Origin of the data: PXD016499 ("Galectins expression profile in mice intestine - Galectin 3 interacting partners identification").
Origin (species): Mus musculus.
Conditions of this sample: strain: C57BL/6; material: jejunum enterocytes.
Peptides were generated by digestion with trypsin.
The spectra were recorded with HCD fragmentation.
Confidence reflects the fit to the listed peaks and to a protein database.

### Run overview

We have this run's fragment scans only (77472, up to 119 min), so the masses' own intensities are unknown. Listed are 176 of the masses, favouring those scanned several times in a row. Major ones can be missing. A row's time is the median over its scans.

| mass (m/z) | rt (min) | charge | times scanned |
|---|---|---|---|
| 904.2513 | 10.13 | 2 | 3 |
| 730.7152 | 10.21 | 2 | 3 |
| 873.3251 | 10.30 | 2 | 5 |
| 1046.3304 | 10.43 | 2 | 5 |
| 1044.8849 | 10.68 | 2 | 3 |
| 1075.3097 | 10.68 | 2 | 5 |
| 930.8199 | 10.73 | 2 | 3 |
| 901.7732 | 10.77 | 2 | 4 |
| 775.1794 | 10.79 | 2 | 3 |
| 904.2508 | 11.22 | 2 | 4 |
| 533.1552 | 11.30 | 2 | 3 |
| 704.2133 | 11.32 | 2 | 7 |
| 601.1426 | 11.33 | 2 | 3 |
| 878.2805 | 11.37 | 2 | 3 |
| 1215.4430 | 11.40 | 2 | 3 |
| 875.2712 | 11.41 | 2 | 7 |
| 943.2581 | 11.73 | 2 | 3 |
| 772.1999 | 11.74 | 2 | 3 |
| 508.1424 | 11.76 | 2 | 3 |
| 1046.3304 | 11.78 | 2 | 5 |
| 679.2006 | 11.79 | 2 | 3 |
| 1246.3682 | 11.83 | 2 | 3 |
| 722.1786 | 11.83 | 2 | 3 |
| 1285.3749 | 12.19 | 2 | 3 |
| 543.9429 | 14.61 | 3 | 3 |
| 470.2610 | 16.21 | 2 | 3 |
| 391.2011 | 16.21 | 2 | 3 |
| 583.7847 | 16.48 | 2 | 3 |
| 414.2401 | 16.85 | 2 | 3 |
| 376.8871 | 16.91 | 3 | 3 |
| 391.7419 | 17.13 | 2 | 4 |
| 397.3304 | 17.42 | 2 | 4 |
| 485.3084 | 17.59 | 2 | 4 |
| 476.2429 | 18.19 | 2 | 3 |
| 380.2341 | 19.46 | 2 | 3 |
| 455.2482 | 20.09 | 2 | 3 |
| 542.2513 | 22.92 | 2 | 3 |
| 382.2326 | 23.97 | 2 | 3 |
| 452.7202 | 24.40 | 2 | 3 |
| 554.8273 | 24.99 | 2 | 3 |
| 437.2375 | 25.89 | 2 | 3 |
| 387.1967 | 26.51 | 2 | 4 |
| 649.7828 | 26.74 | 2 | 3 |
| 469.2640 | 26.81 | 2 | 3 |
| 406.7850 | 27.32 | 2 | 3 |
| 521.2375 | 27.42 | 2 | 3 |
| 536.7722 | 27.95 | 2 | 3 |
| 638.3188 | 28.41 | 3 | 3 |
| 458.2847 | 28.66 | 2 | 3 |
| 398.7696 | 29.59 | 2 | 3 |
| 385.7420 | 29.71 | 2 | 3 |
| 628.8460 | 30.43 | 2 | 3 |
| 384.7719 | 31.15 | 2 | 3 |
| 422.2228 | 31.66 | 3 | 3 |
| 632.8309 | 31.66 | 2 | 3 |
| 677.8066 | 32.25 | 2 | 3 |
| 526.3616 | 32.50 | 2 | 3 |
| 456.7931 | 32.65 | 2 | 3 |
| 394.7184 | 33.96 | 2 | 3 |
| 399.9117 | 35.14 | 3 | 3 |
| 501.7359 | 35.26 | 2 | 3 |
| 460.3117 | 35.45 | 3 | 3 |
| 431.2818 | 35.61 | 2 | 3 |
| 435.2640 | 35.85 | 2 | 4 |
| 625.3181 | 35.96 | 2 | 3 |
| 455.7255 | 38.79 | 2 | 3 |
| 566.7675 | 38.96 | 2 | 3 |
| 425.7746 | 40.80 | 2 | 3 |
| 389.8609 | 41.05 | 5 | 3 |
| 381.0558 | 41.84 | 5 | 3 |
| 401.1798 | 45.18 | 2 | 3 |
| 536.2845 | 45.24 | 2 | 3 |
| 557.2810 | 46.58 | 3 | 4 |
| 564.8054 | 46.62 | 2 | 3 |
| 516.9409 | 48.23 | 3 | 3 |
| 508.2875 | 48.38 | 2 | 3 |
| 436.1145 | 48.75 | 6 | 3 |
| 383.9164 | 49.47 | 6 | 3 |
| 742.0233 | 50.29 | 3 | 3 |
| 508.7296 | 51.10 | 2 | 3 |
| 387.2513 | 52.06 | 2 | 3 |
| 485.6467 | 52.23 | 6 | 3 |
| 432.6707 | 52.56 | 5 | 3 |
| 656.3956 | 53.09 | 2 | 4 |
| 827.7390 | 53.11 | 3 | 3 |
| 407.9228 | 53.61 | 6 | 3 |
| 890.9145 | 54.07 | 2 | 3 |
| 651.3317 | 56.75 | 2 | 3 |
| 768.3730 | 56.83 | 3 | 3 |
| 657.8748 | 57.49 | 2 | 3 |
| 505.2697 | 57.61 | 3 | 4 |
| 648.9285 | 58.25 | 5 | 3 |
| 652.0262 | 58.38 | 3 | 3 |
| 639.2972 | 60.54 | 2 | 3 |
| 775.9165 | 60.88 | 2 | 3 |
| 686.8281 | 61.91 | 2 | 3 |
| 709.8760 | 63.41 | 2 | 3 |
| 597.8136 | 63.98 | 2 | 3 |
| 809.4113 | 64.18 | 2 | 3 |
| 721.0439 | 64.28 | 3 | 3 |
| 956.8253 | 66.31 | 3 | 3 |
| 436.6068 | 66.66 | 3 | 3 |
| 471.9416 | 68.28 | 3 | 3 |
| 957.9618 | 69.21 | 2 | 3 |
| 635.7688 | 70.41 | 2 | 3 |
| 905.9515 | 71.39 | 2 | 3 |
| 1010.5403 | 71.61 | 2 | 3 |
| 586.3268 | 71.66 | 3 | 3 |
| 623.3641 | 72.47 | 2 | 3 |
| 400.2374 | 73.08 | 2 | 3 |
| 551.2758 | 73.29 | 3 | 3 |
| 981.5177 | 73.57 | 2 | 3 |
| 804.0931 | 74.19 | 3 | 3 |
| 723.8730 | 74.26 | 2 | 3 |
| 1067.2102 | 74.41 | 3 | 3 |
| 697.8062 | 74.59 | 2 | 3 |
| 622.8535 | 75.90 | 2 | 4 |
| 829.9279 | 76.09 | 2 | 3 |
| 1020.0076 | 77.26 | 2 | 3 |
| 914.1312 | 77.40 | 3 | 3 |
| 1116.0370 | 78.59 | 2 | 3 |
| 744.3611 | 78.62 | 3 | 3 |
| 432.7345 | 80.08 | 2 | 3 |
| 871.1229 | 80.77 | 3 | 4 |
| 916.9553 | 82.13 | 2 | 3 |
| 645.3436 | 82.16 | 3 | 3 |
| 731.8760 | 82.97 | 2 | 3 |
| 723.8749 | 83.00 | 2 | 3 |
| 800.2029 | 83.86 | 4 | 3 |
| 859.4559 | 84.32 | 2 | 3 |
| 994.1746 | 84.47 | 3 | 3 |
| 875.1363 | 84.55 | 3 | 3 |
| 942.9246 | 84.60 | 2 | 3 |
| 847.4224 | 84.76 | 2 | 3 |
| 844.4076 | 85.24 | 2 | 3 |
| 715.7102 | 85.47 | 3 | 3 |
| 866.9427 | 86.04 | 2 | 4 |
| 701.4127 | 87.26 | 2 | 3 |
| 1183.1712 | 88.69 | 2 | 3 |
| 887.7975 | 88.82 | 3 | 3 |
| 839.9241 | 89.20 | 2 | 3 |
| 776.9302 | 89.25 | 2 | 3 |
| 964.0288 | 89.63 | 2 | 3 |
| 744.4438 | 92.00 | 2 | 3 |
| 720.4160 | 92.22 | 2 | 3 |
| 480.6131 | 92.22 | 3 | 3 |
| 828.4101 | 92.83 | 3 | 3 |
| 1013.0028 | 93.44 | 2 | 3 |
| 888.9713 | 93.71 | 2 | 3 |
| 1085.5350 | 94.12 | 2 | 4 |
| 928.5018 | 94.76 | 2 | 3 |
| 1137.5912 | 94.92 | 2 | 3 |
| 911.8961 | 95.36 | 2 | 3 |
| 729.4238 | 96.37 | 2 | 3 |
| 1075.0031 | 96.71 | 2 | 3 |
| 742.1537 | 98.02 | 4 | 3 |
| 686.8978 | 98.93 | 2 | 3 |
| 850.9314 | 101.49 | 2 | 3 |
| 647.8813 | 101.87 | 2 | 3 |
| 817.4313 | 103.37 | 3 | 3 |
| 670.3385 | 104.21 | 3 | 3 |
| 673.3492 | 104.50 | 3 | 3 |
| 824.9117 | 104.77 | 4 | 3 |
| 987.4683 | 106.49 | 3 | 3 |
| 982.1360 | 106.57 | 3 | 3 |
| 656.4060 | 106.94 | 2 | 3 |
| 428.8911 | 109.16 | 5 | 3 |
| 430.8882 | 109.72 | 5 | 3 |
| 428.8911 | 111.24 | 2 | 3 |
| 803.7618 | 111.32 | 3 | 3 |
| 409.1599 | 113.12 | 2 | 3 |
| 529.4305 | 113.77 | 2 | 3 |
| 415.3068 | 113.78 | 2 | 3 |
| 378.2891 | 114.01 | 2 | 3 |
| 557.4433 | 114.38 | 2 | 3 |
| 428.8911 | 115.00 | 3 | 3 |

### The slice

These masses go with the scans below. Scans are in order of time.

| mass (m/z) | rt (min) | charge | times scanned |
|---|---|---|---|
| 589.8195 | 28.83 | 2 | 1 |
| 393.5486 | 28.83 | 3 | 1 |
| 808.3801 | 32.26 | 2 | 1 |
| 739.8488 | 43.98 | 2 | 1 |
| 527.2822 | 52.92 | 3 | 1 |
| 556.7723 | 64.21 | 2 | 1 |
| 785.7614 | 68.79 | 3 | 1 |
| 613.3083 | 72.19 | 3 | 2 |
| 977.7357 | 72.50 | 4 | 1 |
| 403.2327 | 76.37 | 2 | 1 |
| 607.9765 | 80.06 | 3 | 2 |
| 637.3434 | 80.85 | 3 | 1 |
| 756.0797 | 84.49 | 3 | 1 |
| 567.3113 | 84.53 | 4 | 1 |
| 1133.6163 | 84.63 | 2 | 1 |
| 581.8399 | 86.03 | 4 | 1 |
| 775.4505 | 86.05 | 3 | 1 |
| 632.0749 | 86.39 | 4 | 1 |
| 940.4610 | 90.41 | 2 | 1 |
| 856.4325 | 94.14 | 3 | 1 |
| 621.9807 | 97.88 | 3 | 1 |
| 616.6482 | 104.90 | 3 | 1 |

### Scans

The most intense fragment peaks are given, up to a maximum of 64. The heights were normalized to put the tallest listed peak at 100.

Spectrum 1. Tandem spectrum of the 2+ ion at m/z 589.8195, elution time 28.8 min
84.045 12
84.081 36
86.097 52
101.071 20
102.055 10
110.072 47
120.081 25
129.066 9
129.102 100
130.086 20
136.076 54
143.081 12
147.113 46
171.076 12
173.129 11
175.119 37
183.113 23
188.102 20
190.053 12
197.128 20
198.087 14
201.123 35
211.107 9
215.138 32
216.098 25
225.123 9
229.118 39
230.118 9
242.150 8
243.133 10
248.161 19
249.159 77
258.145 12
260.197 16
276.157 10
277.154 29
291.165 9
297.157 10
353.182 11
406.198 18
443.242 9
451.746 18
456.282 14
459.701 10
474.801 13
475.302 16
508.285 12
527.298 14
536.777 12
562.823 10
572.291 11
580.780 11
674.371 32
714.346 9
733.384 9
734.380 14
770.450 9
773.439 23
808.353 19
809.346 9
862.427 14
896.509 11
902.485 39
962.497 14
Ions assigned: 175.119 = y1 +R, 527.298 = y4 +KSH, 674.371 = y5 +F, 773.439 = y6 +V, 902.485 = y7 +E, 451.746 = y7++, 508.285 = y8++ +I, 277.154 = b2 +YI, 406.198 = b3 +E, 249.159 = a2, 84.045 = imm E-H2O, 84.081 = imm K-NH3, 86.097 = imm L/I, 102.055 = imm E, 110.072 = imm H, 120.081 = imm F, 136.076 = imm Y
Call: YIEVFKSHR
Conf.: firm, 99%

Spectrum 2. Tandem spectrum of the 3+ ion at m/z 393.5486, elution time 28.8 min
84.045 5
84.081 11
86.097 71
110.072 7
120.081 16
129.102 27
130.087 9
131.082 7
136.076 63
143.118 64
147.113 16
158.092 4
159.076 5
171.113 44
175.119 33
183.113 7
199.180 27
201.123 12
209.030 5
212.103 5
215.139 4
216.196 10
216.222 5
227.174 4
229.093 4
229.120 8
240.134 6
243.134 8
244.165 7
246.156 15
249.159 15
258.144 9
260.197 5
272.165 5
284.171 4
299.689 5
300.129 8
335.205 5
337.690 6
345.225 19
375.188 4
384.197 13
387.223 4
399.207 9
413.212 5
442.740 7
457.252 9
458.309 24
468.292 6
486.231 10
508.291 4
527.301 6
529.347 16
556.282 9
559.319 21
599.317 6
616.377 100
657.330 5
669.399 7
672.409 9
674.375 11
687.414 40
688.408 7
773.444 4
The same neutral mass as scan 1, at another charge and at about the same time. The peaks in common include that scan's y1, y4, y5, y6 and y8++.
Ions assigned: 175.119 = y1 +R, 399.207 = y3 +SH, 527.301 = y4 +K, 674.375 = y5 +F, 337.690 = y5++, 773.444 = y6 +V, 387.223 = y6++, 508.291 = y8++ +IE, 158.092 = y1-NH3, 442.740 = y7-H2O++, 249.159 = a2, 84.045 = imm E-H2O, 84.081 = imm K-NH3, 86.097 = imm L/I, 110.072 = imm H, 120.081 = imm F, 136.076 = imm Y
Call: YIEVFKSHR
Conf.: firm, 99%

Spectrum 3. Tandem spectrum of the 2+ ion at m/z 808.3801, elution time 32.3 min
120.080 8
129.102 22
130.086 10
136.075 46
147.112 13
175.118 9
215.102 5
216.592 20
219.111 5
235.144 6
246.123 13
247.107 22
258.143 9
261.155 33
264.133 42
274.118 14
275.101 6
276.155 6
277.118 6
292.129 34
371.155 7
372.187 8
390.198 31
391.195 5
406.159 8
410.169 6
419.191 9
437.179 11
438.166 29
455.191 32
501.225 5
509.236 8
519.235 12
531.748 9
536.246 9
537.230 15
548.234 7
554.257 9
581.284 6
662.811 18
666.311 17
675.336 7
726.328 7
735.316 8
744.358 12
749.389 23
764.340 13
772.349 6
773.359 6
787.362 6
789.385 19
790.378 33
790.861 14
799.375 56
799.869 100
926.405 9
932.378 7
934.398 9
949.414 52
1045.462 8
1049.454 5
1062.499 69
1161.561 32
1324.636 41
Ions assigned: 147.112 = y1 +K, 276.155 = y2 +E, 675.336 = y5 +NRE, 789.385 = y6 +N, 949.414 = y7 +C(cam), 1062.499 = y8 +L, 531.748 = y8++, 1161.561 = y9 +V, 581.284 = y9++, 1324.636 = y10 +Y, 662.811 = y10++, 744.358 = y11++ +Y, 292.129 = b2 +QY, 455.191 = b3 +Y, 554.257 = b4 +V, 735.316 = b11++, 129.102 = y1-H2O, 130.086 = y1-NH3, 258.143 = y2-H2O, 772.349 = y6-NH3, 932.378 = y7-NH3, 1045.462 = y8-NH3, 274.118 = b2-H2O, 275.101 = b2-NH3, 437.179 = b3-H2O, 438.166 = b3-NH3, 536.246 = b4-H2O, 537.230 = b4-NH3, 726.328 = b11-H2O++, 264.133 = a2, 799.375 = p-H2O++, 799.869 = p-NH3++, 136.075 = imm Y
Call: QYYVLC(cam)NNREEK
Conf.: firm, 99%

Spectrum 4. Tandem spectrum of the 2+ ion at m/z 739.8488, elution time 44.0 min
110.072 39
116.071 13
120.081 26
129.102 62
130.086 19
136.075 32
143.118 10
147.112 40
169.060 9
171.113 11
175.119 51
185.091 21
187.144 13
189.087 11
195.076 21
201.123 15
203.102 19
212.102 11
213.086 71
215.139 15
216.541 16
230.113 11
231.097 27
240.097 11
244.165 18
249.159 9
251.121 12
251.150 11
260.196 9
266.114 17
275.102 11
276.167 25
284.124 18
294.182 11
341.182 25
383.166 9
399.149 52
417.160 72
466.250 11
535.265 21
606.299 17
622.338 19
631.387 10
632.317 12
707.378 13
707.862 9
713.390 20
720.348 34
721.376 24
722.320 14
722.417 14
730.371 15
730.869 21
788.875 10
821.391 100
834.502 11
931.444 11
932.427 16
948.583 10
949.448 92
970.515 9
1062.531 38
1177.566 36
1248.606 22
Ions assigned: 175.119 = y1 +R, 276.167 = y2 +T, 535.265 = y4 +C(cam)V, 606.299 = y5 +A, 720.348 = y6 +N, 821.391 = y7 +T, 949.448 = y8 +Q, 1062.531 = y9 +L, 1177.566 = y10 +D, 1248.606 = y11 +A, 231.097 = b2 +(ac)-TS, 417.160 = b4 +AD, 931.444 = y8-H2O, 932.427 = y8-NH3, 213.086 = b2-H2O, 284.124 = b3-H2O, 399.149 = b4-H2O, 116.071 = a1, 203.102 = a2, 201.123 = VT internal, 212.102 = QT-H2O internal, 230.113 = QT internal
Call: (ac)-TSADLQTNAC(cam)VTR
Conf.: fair, 80%

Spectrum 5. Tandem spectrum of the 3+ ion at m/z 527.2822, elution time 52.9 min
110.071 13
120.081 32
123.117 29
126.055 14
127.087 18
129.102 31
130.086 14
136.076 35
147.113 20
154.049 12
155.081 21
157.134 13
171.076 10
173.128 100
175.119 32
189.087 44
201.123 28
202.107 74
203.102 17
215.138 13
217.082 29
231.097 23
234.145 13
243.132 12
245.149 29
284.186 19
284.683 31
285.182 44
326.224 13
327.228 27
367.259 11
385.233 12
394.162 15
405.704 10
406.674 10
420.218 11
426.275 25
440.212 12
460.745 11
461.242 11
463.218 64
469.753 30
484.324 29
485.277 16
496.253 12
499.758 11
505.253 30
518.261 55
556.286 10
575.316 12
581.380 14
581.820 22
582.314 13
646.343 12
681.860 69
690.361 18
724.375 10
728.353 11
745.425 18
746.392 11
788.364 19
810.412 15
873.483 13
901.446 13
Ions assigned: 147.113 = y1 +K, 745.425 = y6, 873.483 = y7 +Q, 575.316 = y9++ +YL, 690.361 = y11++ +TE, 201.123 = b2 +SL, 129.102 = y1-H2O, 130.086 = y1-NH3, 485.277 = y8-NH3++, 173.128 = a2, 394.162 = TEY internal, 136.076 = imm Y
Call: SLTEYLQNVEQKK
Conf.: good, 90%

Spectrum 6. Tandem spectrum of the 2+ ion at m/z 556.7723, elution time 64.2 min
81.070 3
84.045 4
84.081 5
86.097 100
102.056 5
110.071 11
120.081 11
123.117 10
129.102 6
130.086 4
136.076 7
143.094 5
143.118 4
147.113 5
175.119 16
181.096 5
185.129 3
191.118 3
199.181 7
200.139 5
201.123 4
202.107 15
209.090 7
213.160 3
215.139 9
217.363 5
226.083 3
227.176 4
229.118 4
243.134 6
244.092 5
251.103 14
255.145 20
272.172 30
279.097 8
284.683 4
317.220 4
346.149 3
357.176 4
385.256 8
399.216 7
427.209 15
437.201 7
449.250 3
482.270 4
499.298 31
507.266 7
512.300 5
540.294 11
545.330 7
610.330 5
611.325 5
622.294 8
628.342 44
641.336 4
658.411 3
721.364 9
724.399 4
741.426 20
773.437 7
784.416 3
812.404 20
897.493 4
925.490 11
Ions assigned: 175.119 = y1 +R, 507.266 = y5, 622.294 = y6 +D, 721.364 = y7 +V, 279.097 = b2 +DY, 251.103 = a2, 244.092 = DAG internal, 86.097 = imm L/I, 120.081 = imm F, 136.076 = imm Y
Call: DYIVDAGFGR
Conf.: firm, 99%
Probably mixed in: AFAHITGGGLLENIPR/3 at m/z 555.97, with 272.172 = y2, 385.256 = y3, 427.209 = b4, 499.298 = y4, 540.294 = b5, 628.342 = y5, 641.336 = b6, 741.426 = y6, 812.404 = b9, 925.490 = b10

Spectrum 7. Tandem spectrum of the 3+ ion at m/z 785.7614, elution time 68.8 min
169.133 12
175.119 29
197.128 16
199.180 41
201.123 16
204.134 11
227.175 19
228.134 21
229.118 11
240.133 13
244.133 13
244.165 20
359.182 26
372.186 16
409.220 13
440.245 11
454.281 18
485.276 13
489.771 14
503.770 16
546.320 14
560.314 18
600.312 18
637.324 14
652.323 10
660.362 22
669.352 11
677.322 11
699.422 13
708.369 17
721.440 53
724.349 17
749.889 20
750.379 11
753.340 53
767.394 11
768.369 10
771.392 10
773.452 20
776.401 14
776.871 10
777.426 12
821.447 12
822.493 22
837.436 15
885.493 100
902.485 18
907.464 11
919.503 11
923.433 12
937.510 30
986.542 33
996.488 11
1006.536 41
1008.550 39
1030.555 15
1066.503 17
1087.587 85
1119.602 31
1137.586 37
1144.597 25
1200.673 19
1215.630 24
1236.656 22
Ions assigned: 204.134 = y2 +GK, 454.281 = y4 +HI, 721.440 = y7 +PGI, 822.493 = y8 +T, 937.510 = y9 +D, 1008.550 = y10 +A, 1137.586 = y11 +E, 1236.656 = y12 +V, 777.426 = y15++ +GFI, 197.128 = b2 +VP, 1006.536 = b10, 503.770 = b10++, 1119.602 = b11 +I, 560.314 = b11++, 767.394 = b15++, 919.503 = y9-H2O, 1200.673 = b12-H2O, 169.133 = a2
Call: VPASKAFTGFIVEADTPGIHIGK
Conf.: firm, 99%

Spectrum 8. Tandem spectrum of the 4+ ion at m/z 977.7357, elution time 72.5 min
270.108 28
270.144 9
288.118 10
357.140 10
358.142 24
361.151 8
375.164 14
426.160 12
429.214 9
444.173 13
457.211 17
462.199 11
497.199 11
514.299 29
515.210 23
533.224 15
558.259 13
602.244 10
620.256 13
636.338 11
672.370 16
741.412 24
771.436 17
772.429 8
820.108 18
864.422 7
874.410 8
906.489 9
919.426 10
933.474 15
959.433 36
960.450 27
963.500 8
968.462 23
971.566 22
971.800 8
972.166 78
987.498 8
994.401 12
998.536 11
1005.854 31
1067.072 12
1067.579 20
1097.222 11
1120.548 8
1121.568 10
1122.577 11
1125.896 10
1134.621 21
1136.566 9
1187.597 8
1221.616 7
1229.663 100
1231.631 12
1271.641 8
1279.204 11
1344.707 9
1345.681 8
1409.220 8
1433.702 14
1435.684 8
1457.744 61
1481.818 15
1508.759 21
Ions assigned: 514.299 = y5, 672.370 = y7 +SA, 771.436 = y8 +V, 971.566 = y10 +SI, 1134.621 = y11 +Y, 636.338 = y12++ +H, 1481.818 = y14 +PL, 741.412 = y14++, 906.489 = y17++ +SKD, 998.536 = y19++ +AI, 1067.072 = y20++ +H, 1229.663 = y23++ +PEV, 820.108 = y23+++, 1279.204 = y24++ +V, 1344.707 = y25++ +M, 1409.220 = y26++ +E, 1457.744 = y27++ +P, 972.166 = y27+++, 1005.854 = y28+++ +T, 1125.896 = y31+++ +SC(cam)L, 288.118 = b3 +DTA, 533.224 = b6 +SSA, 620.256 = b7 +S, 994.401 = b10 +C(cam)LT, 270.108 = b3-H2O, 357.140 = b4-H2O, 444.173 = b5-H2O, 515.210 = b6-H2O, 602.244 = b7-H2O, 358.142 = PEM internal, 361.151 = SC(cam)L internal, 457.211 = PEMV internal, 462.199 = SC(cam)LT internal, 1067.579 = y20++ M+1
Call: DTASSASC(cam)LTPEMVPEVHAISKDPLHYSIVSAPAAQK
Conf.: firm, 99%

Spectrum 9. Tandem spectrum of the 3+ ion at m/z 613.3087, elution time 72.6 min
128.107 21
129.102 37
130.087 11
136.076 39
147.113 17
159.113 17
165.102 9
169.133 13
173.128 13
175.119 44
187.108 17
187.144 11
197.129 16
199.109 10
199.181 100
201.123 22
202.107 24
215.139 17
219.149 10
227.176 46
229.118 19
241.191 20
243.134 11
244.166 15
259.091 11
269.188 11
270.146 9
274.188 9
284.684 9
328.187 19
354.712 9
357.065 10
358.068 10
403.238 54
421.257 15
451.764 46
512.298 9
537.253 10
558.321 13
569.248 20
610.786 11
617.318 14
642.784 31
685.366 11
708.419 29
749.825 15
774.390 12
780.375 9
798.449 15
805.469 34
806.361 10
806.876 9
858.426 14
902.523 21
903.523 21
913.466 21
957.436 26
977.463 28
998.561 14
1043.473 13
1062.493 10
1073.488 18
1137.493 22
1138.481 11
Ions assigned: 175.119 = y1 +R, 274.188 = y2 +V, 421.257 = y3 +F, 558.321 = y4 +H, 977.463 = y8, 1137.493 = y9 +C(cam), 569.248 = y9++, 642.784 = y10++ +F, 749.825 = y12++ +DV, 806.361 = y13++ +L, 227.176 = b2 +LI, 913.466 = y8-CH4SO, 1073.488 = y9-CH4SO, 537.253 = y9-CH4SO++, 610.786 = y10-CH4SO++, 199.181 = a2, 328.187 = LDV internal
Call: LILDVFC(cam)GSQM(ox)HFVR
Conf.: firm, 99%
Probably mixed in: SVLDHTSSFSLEELPPPVHLSR/4 at m/z 612.57, with 187.108 = b2, 512.298 = y4, 708.419 = y6, 805.469 = y7, 902.523 = y8

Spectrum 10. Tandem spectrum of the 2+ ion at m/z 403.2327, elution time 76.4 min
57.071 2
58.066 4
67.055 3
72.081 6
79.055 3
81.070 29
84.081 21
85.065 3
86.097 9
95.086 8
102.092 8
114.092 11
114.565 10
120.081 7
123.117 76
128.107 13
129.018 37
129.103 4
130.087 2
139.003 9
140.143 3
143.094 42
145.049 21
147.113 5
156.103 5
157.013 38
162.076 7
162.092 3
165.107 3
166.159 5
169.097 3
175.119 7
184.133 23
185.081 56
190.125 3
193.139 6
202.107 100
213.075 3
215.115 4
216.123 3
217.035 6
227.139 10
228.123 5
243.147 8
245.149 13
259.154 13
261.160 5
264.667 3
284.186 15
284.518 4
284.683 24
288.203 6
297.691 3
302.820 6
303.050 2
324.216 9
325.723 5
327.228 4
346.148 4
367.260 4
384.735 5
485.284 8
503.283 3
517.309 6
Ions assigned: none made
Call: unknown

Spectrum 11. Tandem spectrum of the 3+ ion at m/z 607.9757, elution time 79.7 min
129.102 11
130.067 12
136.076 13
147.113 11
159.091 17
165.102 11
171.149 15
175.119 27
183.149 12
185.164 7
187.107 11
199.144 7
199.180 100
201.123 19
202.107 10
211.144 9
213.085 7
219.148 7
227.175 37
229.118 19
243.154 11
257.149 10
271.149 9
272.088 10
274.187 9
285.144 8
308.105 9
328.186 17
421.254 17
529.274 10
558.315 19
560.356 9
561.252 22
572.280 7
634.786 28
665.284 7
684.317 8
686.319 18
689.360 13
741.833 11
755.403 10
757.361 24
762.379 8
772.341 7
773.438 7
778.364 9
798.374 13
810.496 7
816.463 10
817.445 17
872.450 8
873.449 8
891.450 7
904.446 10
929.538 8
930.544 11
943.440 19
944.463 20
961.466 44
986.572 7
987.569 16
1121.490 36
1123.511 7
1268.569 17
Against scan 9, the neutral mass is about 16.00 Da lighter. Recurring here: that scan's b2, y1, y2, y3 and y4. Moved by the same mass, divided by the ion's charge: that scan's y8 to 961.466, y9 to 1121.490, y9++ to 561.252, y10++ to 634.786, y12++ to 741.833.
Ions assigned: 175.119 = y1 +R, 274.187 = y2 +V, 421.254 = y3 +F, 558.315 = y4 +H, 689.360 = y5 +M, 904.446 = y7 +SQ, 961.466 = y8 +G, 1121.490 = y9 +C(cam), 561.252 = y9++, 1268.569 = y10 +F, 634.786 = y10++, 684.317 = y11++ +V, 741.833 = y12++ +D, 798.374 = y13++ +L, 227.175 = b2 +LI, 271.149 = y4-NH3++, 199.180 = a2, 201.123 = LD-CO internal, 229.118 = LD internal, 308.105 = FC(cam) internal, 328.186 = LDV internal
Call: LILDVFC(cam)GSQMHFVR
Conf.: firm, 99%

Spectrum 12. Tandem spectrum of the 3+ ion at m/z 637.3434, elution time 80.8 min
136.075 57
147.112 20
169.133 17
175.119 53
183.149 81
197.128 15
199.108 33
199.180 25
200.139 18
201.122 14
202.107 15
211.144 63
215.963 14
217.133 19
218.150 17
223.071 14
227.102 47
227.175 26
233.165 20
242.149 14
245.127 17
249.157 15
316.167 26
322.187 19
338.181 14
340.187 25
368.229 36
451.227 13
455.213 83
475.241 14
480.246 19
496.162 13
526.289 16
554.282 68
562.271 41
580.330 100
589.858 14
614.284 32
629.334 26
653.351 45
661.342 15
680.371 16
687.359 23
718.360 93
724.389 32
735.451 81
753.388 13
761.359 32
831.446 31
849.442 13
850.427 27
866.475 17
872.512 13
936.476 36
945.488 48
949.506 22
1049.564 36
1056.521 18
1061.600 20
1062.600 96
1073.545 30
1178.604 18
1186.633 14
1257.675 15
Ions assigned: 175.119 = y1 +R, 338.181 = y2 +Y, 475.241 = y3 +H, 562.271 = y4 +S, 661.342 = y5 +V, 718.360 = y6 +G, 831.446 = y7 +L, 945.488 = y8 +N, 1073.545 = y9 +Q, 1186.633 = y10 +L, 1257.675 = y11 +A, 629.334 = y11++, 850.427 = y15++, 211.144 = b2 +(+26)-IA, 340.187 = b3 +E, 455.213 = b4 +D, 554.282 = b5 +V, 653.351 = b6 +V, 724.389 = b7 +A, 1056.521 = y9-NH3, 183.149 = a2, 526.289 = a5, 242.149 = LQ internal, 136.075 = imm Y
Call: (+26)-IAEDVVALQNLGVSHYR
Conf.: good, 90%

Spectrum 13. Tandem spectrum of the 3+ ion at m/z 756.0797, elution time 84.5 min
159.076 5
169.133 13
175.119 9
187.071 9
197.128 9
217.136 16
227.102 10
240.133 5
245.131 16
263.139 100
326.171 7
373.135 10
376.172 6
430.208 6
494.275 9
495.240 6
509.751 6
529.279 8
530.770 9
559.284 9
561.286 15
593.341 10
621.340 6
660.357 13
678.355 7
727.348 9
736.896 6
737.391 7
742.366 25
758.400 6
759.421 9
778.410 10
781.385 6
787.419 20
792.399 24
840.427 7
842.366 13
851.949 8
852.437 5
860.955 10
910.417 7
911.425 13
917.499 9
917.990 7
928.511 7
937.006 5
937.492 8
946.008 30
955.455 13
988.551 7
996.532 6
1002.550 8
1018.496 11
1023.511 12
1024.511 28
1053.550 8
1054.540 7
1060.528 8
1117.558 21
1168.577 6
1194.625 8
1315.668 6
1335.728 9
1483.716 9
Ions assigned: 263.139 = y2 +PF, 494.275 = b5, 593.341 = b6 +V, 1335.728 = b13, 736.896 = b14++ +H, 787.419 = b15++ +T, 860.955 = b16++ +F, 917.499 = b17++ +L, 946.008 = b18++ +G, 1002.550 = b19++ +I, 996.532 = y18-NH3++, 240.133 = b3-H2O, 778.410 = b15-H2O++, 851.949 = b16-H2O++, 852.437 = b16-NH3++, 937.006 = b18-H2O++, 737.391 = b14++ M+1
Call: GSLVHVKDTDIAVHTFLGIPF
Conf.: firm, 99%

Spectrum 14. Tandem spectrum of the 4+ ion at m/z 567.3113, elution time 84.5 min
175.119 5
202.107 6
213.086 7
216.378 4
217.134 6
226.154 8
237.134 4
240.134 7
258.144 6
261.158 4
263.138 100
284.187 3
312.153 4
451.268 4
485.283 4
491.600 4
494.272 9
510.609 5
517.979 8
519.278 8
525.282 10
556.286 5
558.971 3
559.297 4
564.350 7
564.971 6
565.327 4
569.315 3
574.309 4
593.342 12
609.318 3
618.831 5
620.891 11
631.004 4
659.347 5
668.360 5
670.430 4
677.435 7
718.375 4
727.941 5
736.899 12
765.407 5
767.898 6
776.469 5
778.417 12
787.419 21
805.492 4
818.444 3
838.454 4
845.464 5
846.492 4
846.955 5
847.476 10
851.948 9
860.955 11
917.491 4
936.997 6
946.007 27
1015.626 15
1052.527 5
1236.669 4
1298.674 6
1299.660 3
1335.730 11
The same neutral mass as scan 13, in a different charge state and at about the same time. Recurring here: that scan's b6, b13, b14++, b15++, b16++, b17++, b18++ and y2.
Ions assigned: 263.138 = y2 +PF, 258.144 = b3 +GSL, 494.272 = b5 +VH, 593.342 = b6 +V, 1052.527 = b10, 1236.669 = b12 +IA, 618.831 = b12++, 1335.730 = b13 +V, 668.360 = b13++, 736.899 = b14++ +H, 491.600 = b14+++, 787.419 = b15++ +T, 525.282 = b15+++, 860.955 = b16++ +F, 574.309 = b16+++, 917.491 = b17++ +L, 946.007 = b18++ +G, 631.004 = b18+++, 240.134 = b3-H2O, 818.444 = b8-H2O, 778.417 = b15-H2O++, 851.948 = b16-H2O++, 936.997 = b18-H2O++, 237.134 = VH internal, 261.158 = FL internal
Call: GSLVHVKDTDIAVHTFLGIPF
Conf.: firm, 99%

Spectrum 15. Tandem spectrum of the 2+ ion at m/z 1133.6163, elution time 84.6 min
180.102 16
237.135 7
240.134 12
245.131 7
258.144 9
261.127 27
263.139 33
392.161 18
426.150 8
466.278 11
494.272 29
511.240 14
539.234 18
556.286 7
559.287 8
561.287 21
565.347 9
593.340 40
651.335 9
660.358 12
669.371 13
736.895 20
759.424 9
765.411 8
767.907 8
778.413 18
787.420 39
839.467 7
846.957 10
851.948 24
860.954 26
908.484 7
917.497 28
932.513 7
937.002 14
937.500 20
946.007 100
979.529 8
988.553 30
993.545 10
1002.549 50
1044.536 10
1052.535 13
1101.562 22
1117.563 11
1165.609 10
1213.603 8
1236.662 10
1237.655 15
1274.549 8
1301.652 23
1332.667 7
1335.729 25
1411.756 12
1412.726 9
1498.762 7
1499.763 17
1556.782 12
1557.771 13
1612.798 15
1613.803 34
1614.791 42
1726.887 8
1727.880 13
Same neutral mass as scan 13, in a different charge state and at about the same time. Recurring here: that scan's b13, b14++, b15++, b16++, b17++, b18++, b19++ and y2.
Ions assigned: 263.139 = y2 +PF, 258.144 = b3 +GSL, 494.272 = b5 +VH, 593.340 = b6 +V, 1052.535 = b10, 1236.662 = b12 +IA, 1335.729 = b13 +V, 736.895 = b14++ +H, 787.420 = b15++ +T, 860.954 = b16++ +F, 917.497 = b17++ +L, 946.007 = b18++ +G, 1002.549 = b19++ +I, 240.134 = b3-H2O, 778.413 = b15-H2O++, 851.948 = b16-H2O++, 908.484 = b17-H2O++, 937.002 = b18-H2O++, 993.545 = b19-H2O++, 466.278 = a5, 565.347 = a6, 237.135 = VH internal, 937.500 = b18-H2O++ M+1, 1237.655 = b12 M+1
Call: GSLVHVKDTDIAVHTFLGIPF
Conf.: firm, 99%

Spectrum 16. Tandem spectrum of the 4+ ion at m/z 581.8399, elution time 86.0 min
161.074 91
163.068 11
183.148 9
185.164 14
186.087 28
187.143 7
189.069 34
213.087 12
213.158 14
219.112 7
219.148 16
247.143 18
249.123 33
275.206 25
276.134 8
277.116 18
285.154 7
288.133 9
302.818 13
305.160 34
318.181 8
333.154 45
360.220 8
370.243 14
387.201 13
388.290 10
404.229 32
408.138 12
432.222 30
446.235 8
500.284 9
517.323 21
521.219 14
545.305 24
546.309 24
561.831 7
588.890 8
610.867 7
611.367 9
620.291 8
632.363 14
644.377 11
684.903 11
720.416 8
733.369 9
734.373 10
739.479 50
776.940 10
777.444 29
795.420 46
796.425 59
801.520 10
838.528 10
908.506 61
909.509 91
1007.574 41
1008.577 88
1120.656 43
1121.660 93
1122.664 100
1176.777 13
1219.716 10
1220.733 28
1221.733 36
Ions assigned: 739.479 = y6, 370.243 = y6++, 1176.777 = y10, 588.890 = y10++, 801.520 = y14++, 277.116 = b2 +FE, 249.123 = a2
Call: FEFSPDPSKIPIKVPQLILR
Conf.: tentative, 60%
Probably mixed in: GMGGAFVLVLYDEIKK/3 at m/z 580.65, with 189.069 = b2, 275.206 = y2, 388.290 = y3, 733.369 = b8, 795.420 = y6, 908.506 = y7, 1007.574 = y8, 1120.656 = y9, 1219.716 = y10

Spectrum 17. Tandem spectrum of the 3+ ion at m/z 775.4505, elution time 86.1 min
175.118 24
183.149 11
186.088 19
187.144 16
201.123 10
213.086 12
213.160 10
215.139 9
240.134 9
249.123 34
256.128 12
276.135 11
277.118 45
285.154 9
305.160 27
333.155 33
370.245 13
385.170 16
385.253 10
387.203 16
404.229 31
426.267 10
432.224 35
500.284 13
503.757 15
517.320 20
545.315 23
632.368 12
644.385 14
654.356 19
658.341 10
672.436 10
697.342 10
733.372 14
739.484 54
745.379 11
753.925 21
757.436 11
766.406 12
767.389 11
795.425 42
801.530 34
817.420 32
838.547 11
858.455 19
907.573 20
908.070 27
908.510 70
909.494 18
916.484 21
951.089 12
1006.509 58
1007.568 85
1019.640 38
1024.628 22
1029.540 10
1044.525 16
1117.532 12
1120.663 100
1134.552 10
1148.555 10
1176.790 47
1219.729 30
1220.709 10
Ions assigned: 175.118 = y1 +R, 739.484 = y6, 370.245 = y6++, 838.547 = y7 +V, 1176.790 = y10 +PIK, 801.530 = y14++, 907.573 = y16++ +PD, 951.089 = y17++ +S, 1024.628 = y18++ +F, 277.118 = b2 +FE, 1148.555 = b10, 249.123 = a2, 908.070 = y16++ M+1
Call: FEFSPDPSKIPIKVPQLILR
Conf.: good, 90%
Probably mixed in: SAEKEISLWFQPEELVEYK/3 at m/z 775.73, with 658.341 = b6, 745.379 = b7, 858.455 = b8, 1006.509 = y8

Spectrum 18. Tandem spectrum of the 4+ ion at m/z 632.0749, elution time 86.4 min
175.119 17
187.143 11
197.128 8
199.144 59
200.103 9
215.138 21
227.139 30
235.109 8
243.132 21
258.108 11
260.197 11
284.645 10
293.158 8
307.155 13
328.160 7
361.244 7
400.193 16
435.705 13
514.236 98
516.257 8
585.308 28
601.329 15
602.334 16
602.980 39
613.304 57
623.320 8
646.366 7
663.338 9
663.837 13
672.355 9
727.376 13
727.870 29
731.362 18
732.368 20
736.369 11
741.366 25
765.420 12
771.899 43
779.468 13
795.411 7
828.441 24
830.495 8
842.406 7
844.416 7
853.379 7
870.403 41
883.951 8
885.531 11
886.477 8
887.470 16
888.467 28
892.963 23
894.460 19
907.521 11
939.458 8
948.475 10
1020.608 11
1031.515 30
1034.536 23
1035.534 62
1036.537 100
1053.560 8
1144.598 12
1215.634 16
Ions assigned: 260.197 = y2 +LK, 361.244 = y3 +T, 765.420 = y6 +FQE, 894.460 = y7 +E, 1031.515 = y8 +H, 516.257 = y8++, 1144.598 = y9 +I, 1215.634 = y10 +A, 672.355 = y11++ +Q, 771.899 = y13++ +AQ, 828.441 = y14++ +L, 892.963 = y15++ +E, 400.193 = b3 +RQD, 514.236 = b4 +N, 613.304 = b5 +V, 307.155 = b5++, 741.366 = b6 +Q, 870.403 = b7 +E, 435.705 = b7++, 663.837 = y11-NH3++, 727.376 = y12-H2O++, 727.870 = y12-NH3++, 883.951 = y15-H2O++, 948.475 = y16-NH3++, 853.379 = b7-NH3, 585.308 = a5, 842.406 = a7, 187.143 = TL-CO internal, 197.128 = TL-H2O internal, 200.103 = AQ internal, 215.138 = TL internal, 243.132 = EL internal, 258.108 = QE internal, 328.160 = AQQ internal
Call: RQDNVQELAQQAIHEFQETLK
Conf.: firm, 99%

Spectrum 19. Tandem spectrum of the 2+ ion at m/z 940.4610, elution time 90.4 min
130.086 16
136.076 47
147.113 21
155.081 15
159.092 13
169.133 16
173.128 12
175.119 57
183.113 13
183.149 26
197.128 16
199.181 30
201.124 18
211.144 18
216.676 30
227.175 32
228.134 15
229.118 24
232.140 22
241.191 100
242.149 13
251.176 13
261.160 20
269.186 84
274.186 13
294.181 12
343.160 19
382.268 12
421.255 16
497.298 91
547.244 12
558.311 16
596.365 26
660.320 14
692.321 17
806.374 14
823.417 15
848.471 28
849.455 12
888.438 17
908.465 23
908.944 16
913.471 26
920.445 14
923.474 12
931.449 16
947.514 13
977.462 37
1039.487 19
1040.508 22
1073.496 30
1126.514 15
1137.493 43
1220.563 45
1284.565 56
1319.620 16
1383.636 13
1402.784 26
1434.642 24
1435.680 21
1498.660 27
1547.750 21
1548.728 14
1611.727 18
Relative to scan 9, the neutral mass is about 42.00 Da heavier. The peaks in common include that scan's y1, y2, y3, y4, y8, y9 and y13++. Moved by the same mass: scan 9's b2 to 269.186.
Ions assigned: 175.119 = y1 +R, 274.186 = y2 +V, 421.255 = y3 +F, 558.311 = y4 +H, 920.445 = y7 +SQM(ox), 977.462 = y8 +G, 1137.493 = y9 +C(cam), 1284.565 = y10 +F, 1383.636 = y11 +V, 692.321 = y11++, 1498.660 = y12 +D, 1611.727 = y13 +L, 806.374 = y13++, 269.186 = b2 +(ac)-LI, 382.268 = b3 +L, 497.298 = b4 +D, 596.365 = b5 +V, 1073.496 = y9-CH4SO, 1220.563 = y10-CH4SO, 660.320 = y11-CH4SO++, 1547.750 = y13-CH4SO, 251.176 = b2-H2O, 241.191 = a2, 908.465 = p-CH4SO++, 931.449 = p-H2O++, 199.181 = IL-CO internal, 201.124 = LD-CO internal, 227.175 = IL internal, 229.118 = LD internal
Call: (ac)-LILDVFC(cam)GSQM(ox)HFVR
Conf.: fair, 80%

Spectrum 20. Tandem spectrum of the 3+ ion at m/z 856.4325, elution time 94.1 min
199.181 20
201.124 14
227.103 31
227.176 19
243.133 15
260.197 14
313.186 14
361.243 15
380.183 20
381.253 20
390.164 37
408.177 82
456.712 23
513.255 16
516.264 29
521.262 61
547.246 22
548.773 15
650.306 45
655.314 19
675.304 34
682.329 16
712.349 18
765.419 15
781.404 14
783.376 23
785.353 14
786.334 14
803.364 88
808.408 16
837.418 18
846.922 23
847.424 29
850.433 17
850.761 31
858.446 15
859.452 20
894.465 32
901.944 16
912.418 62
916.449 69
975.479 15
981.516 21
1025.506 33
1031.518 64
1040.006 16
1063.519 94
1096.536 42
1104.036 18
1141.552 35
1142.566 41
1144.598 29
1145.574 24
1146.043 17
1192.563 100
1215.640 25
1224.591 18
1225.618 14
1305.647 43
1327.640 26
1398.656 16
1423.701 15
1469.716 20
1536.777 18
Ions assigned: none made
Call: unassigned

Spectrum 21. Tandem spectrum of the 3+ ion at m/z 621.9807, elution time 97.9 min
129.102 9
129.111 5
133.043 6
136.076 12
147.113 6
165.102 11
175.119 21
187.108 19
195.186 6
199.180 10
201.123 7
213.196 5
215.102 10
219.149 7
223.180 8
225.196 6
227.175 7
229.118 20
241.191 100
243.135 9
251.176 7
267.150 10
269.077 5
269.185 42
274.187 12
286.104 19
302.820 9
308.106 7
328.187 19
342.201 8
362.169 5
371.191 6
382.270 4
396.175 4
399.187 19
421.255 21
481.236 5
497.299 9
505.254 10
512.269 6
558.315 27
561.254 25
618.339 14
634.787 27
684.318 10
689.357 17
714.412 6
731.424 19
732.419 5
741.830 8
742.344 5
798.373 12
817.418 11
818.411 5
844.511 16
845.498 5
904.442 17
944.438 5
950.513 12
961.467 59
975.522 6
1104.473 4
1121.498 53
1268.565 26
Compared with scan 11, this peptide measures about 42.02 Da heavier. Shared peaks include scan 11's y8, y9, y9++, y10, y10++, y11++, y12++ and y13++. Moved by the same mass: scan 11's b2 to 269.185.
Ions assigned: 175.119 = y1 +R, 274.187 = y2 +V, 421.255 = y3 +F, 558.315 = y4 +H, 689.357 = y5 +M, 817.418 = y6 +Q, 904.442 = y7 +S, 961.467 = y8 +G, 481.236 = y8++, 1121.498 = y9 +C(cam), 561.254 = y9++, 1268.565 = y10 +F, 634.787 = y10++, 684.318 = y11++ +V, 741.830 = y12++ +D, 798.373 = y13++ +L, 269.185 = b2 +(ac)-LI, 382.270 = b3 +L, 497.299 = b4 +D, 944.438 = y8-NH3, 1104.473 = y9-NH3, 251.176 = b2-H2O, 241.191 = a2, 187.108 = DV-CO internal, 199.180 = IL-CO internal, 201.123 = LD-CO internal, 215.102 = DV internal, 227.175 = IL internal, 229.118 = LD internal, 308.106 = FC(cam) internal, 328.187 = LDV internal, 342.201 = ILD internal, 362.169 = DVF internal, 133.043 = imm C(cam)
Call: (ac)-LILDVFC(cam)GSQMHFVR
Conf.: fair, 70%

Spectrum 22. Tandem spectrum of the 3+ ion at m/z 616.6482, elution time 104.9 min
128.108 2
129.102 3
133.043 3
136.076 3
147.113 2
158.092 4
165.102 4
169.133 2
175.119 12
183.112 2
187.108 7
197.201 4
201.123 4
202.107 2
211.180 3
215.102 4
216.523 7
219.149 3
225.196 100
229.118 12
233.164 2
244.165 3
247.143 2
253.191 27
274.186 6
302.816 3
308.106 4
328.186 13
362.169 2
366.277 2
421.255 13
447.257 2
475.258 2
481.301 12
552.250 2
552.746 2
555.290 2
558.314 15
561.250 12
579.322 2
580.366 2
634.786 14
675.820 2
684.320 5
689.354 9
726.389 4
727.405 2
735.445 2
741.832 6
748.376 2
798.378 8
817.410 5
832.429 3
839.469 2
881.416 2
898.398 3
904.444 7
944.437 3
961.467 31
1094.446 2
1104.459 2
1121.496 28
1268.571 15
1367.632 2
Against scan 11, this peptide measures about 26.02 Da heavier. Shared peaks include scan 11's y8, y9, y9++, y10, y10++, y11++, y12++ and y13++. Moved by the same mass: scan 11's b2 to 253.191.
Ions assigned: 175.119 = y1 +R, 274.186 = y2 +V, 421.255 = y3 +F, 558.314 = y4 +H, 689.354 = y5 +M, 817.410 = y6 +Q, 904.444 = y7 +S, 961.467 = y8 +G, 1121.496 = y9 +C(cam), 561.250 = y9++, 1268.571 = y10 +F, 634.786 = y10++, 1367.632 = y11 +V, 684.320 = y11++, 741.832 = y12++ +D, 798.378 = y13++ +L, 253.191 = b2 +(+26)-LI, 366.277 = b3 +L, 481.301 = b4 +D, 580.366 = b5 +V, 158.092 = y1-NH3, 944.437 = y8-NH3, 552.250 = y9-H2O++, 225.196 = a2, 187.108 = DV-CO internal, 201.123 = LD-CO internal, 215.102 = DV internal, 219.149 = VF-CO internal, 229.118 = LD internal, 247.143 = VF internal, 308.106 = FC(cam) internal, 328.186 = LDV internal, 362.169 = DVF internal, 475.258 = LDVF internal, 133.043 = imm C(cam)
Call: (+26)-LILDVFC(cam)GSQMHFVR
Conf.: good, 85%

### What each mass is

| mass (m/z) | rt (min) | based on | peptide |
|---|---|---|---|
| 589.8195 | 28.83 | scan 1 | YIEVFKSHR |
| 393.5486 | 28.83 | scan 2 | YIEVFKSHR |
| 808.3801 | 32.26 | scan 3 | QYYVLC(cam)NNREEK |
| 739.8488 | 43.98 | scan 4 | (ac)-TSADLQTNAC(cam)VTR (uncertain) |
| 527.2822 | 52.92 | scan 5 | SLTEYLQNVEQKK |
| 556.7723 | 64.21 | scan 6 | DYIVDAGFGR |
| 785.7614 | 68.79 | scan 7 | VPASKAFTGFIVEADTPGIHIGK |
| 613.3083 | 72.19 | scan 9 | LILDVFC(cam)GSQM(ox)HFVR |
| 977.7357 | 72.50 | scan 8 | DTASSASC(cam)LTPEMVPEVHAISKDPLHYSIVSAPAAQK |
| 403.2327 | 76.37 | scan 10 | unlabelled |
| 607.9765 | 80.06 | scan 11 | LILDVFC(cam)GSQMHFVR |
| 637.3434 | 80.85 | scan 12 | (+26)-IAEDVVALQNLGVSHYR |
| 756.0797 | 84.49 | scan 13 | GSLVHVKDTDIAVHTFLGIPF |
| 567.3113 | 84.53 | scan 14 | GSLVHVKDTDIAVHTFLGIPF |
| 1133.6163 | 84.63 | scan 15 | GSLVHVKDTDIAVHTFLGIPF |
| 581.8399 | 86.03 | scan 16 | FEFSPDPSKIPIKVPQLILR (uncertain) |
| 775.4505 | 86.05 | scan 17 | FEFSPDPSKIPIKVPQLILR |
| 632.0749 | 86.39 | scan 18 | RQDNVQELAQQAIHEFQETLK |
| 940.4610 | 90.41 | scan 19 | (ac)-LILDVFC(cam)GSQM(ox)HFVR (uncertain) |
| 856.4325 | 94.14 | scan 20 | unlabelled |
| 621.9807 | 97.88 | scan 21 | (ac)-LILDVFC(cam)GSQMHFVR (uncertain) |
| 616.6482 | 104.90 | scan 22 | (+26)-LILDVFC(cam)GSQMHFVR |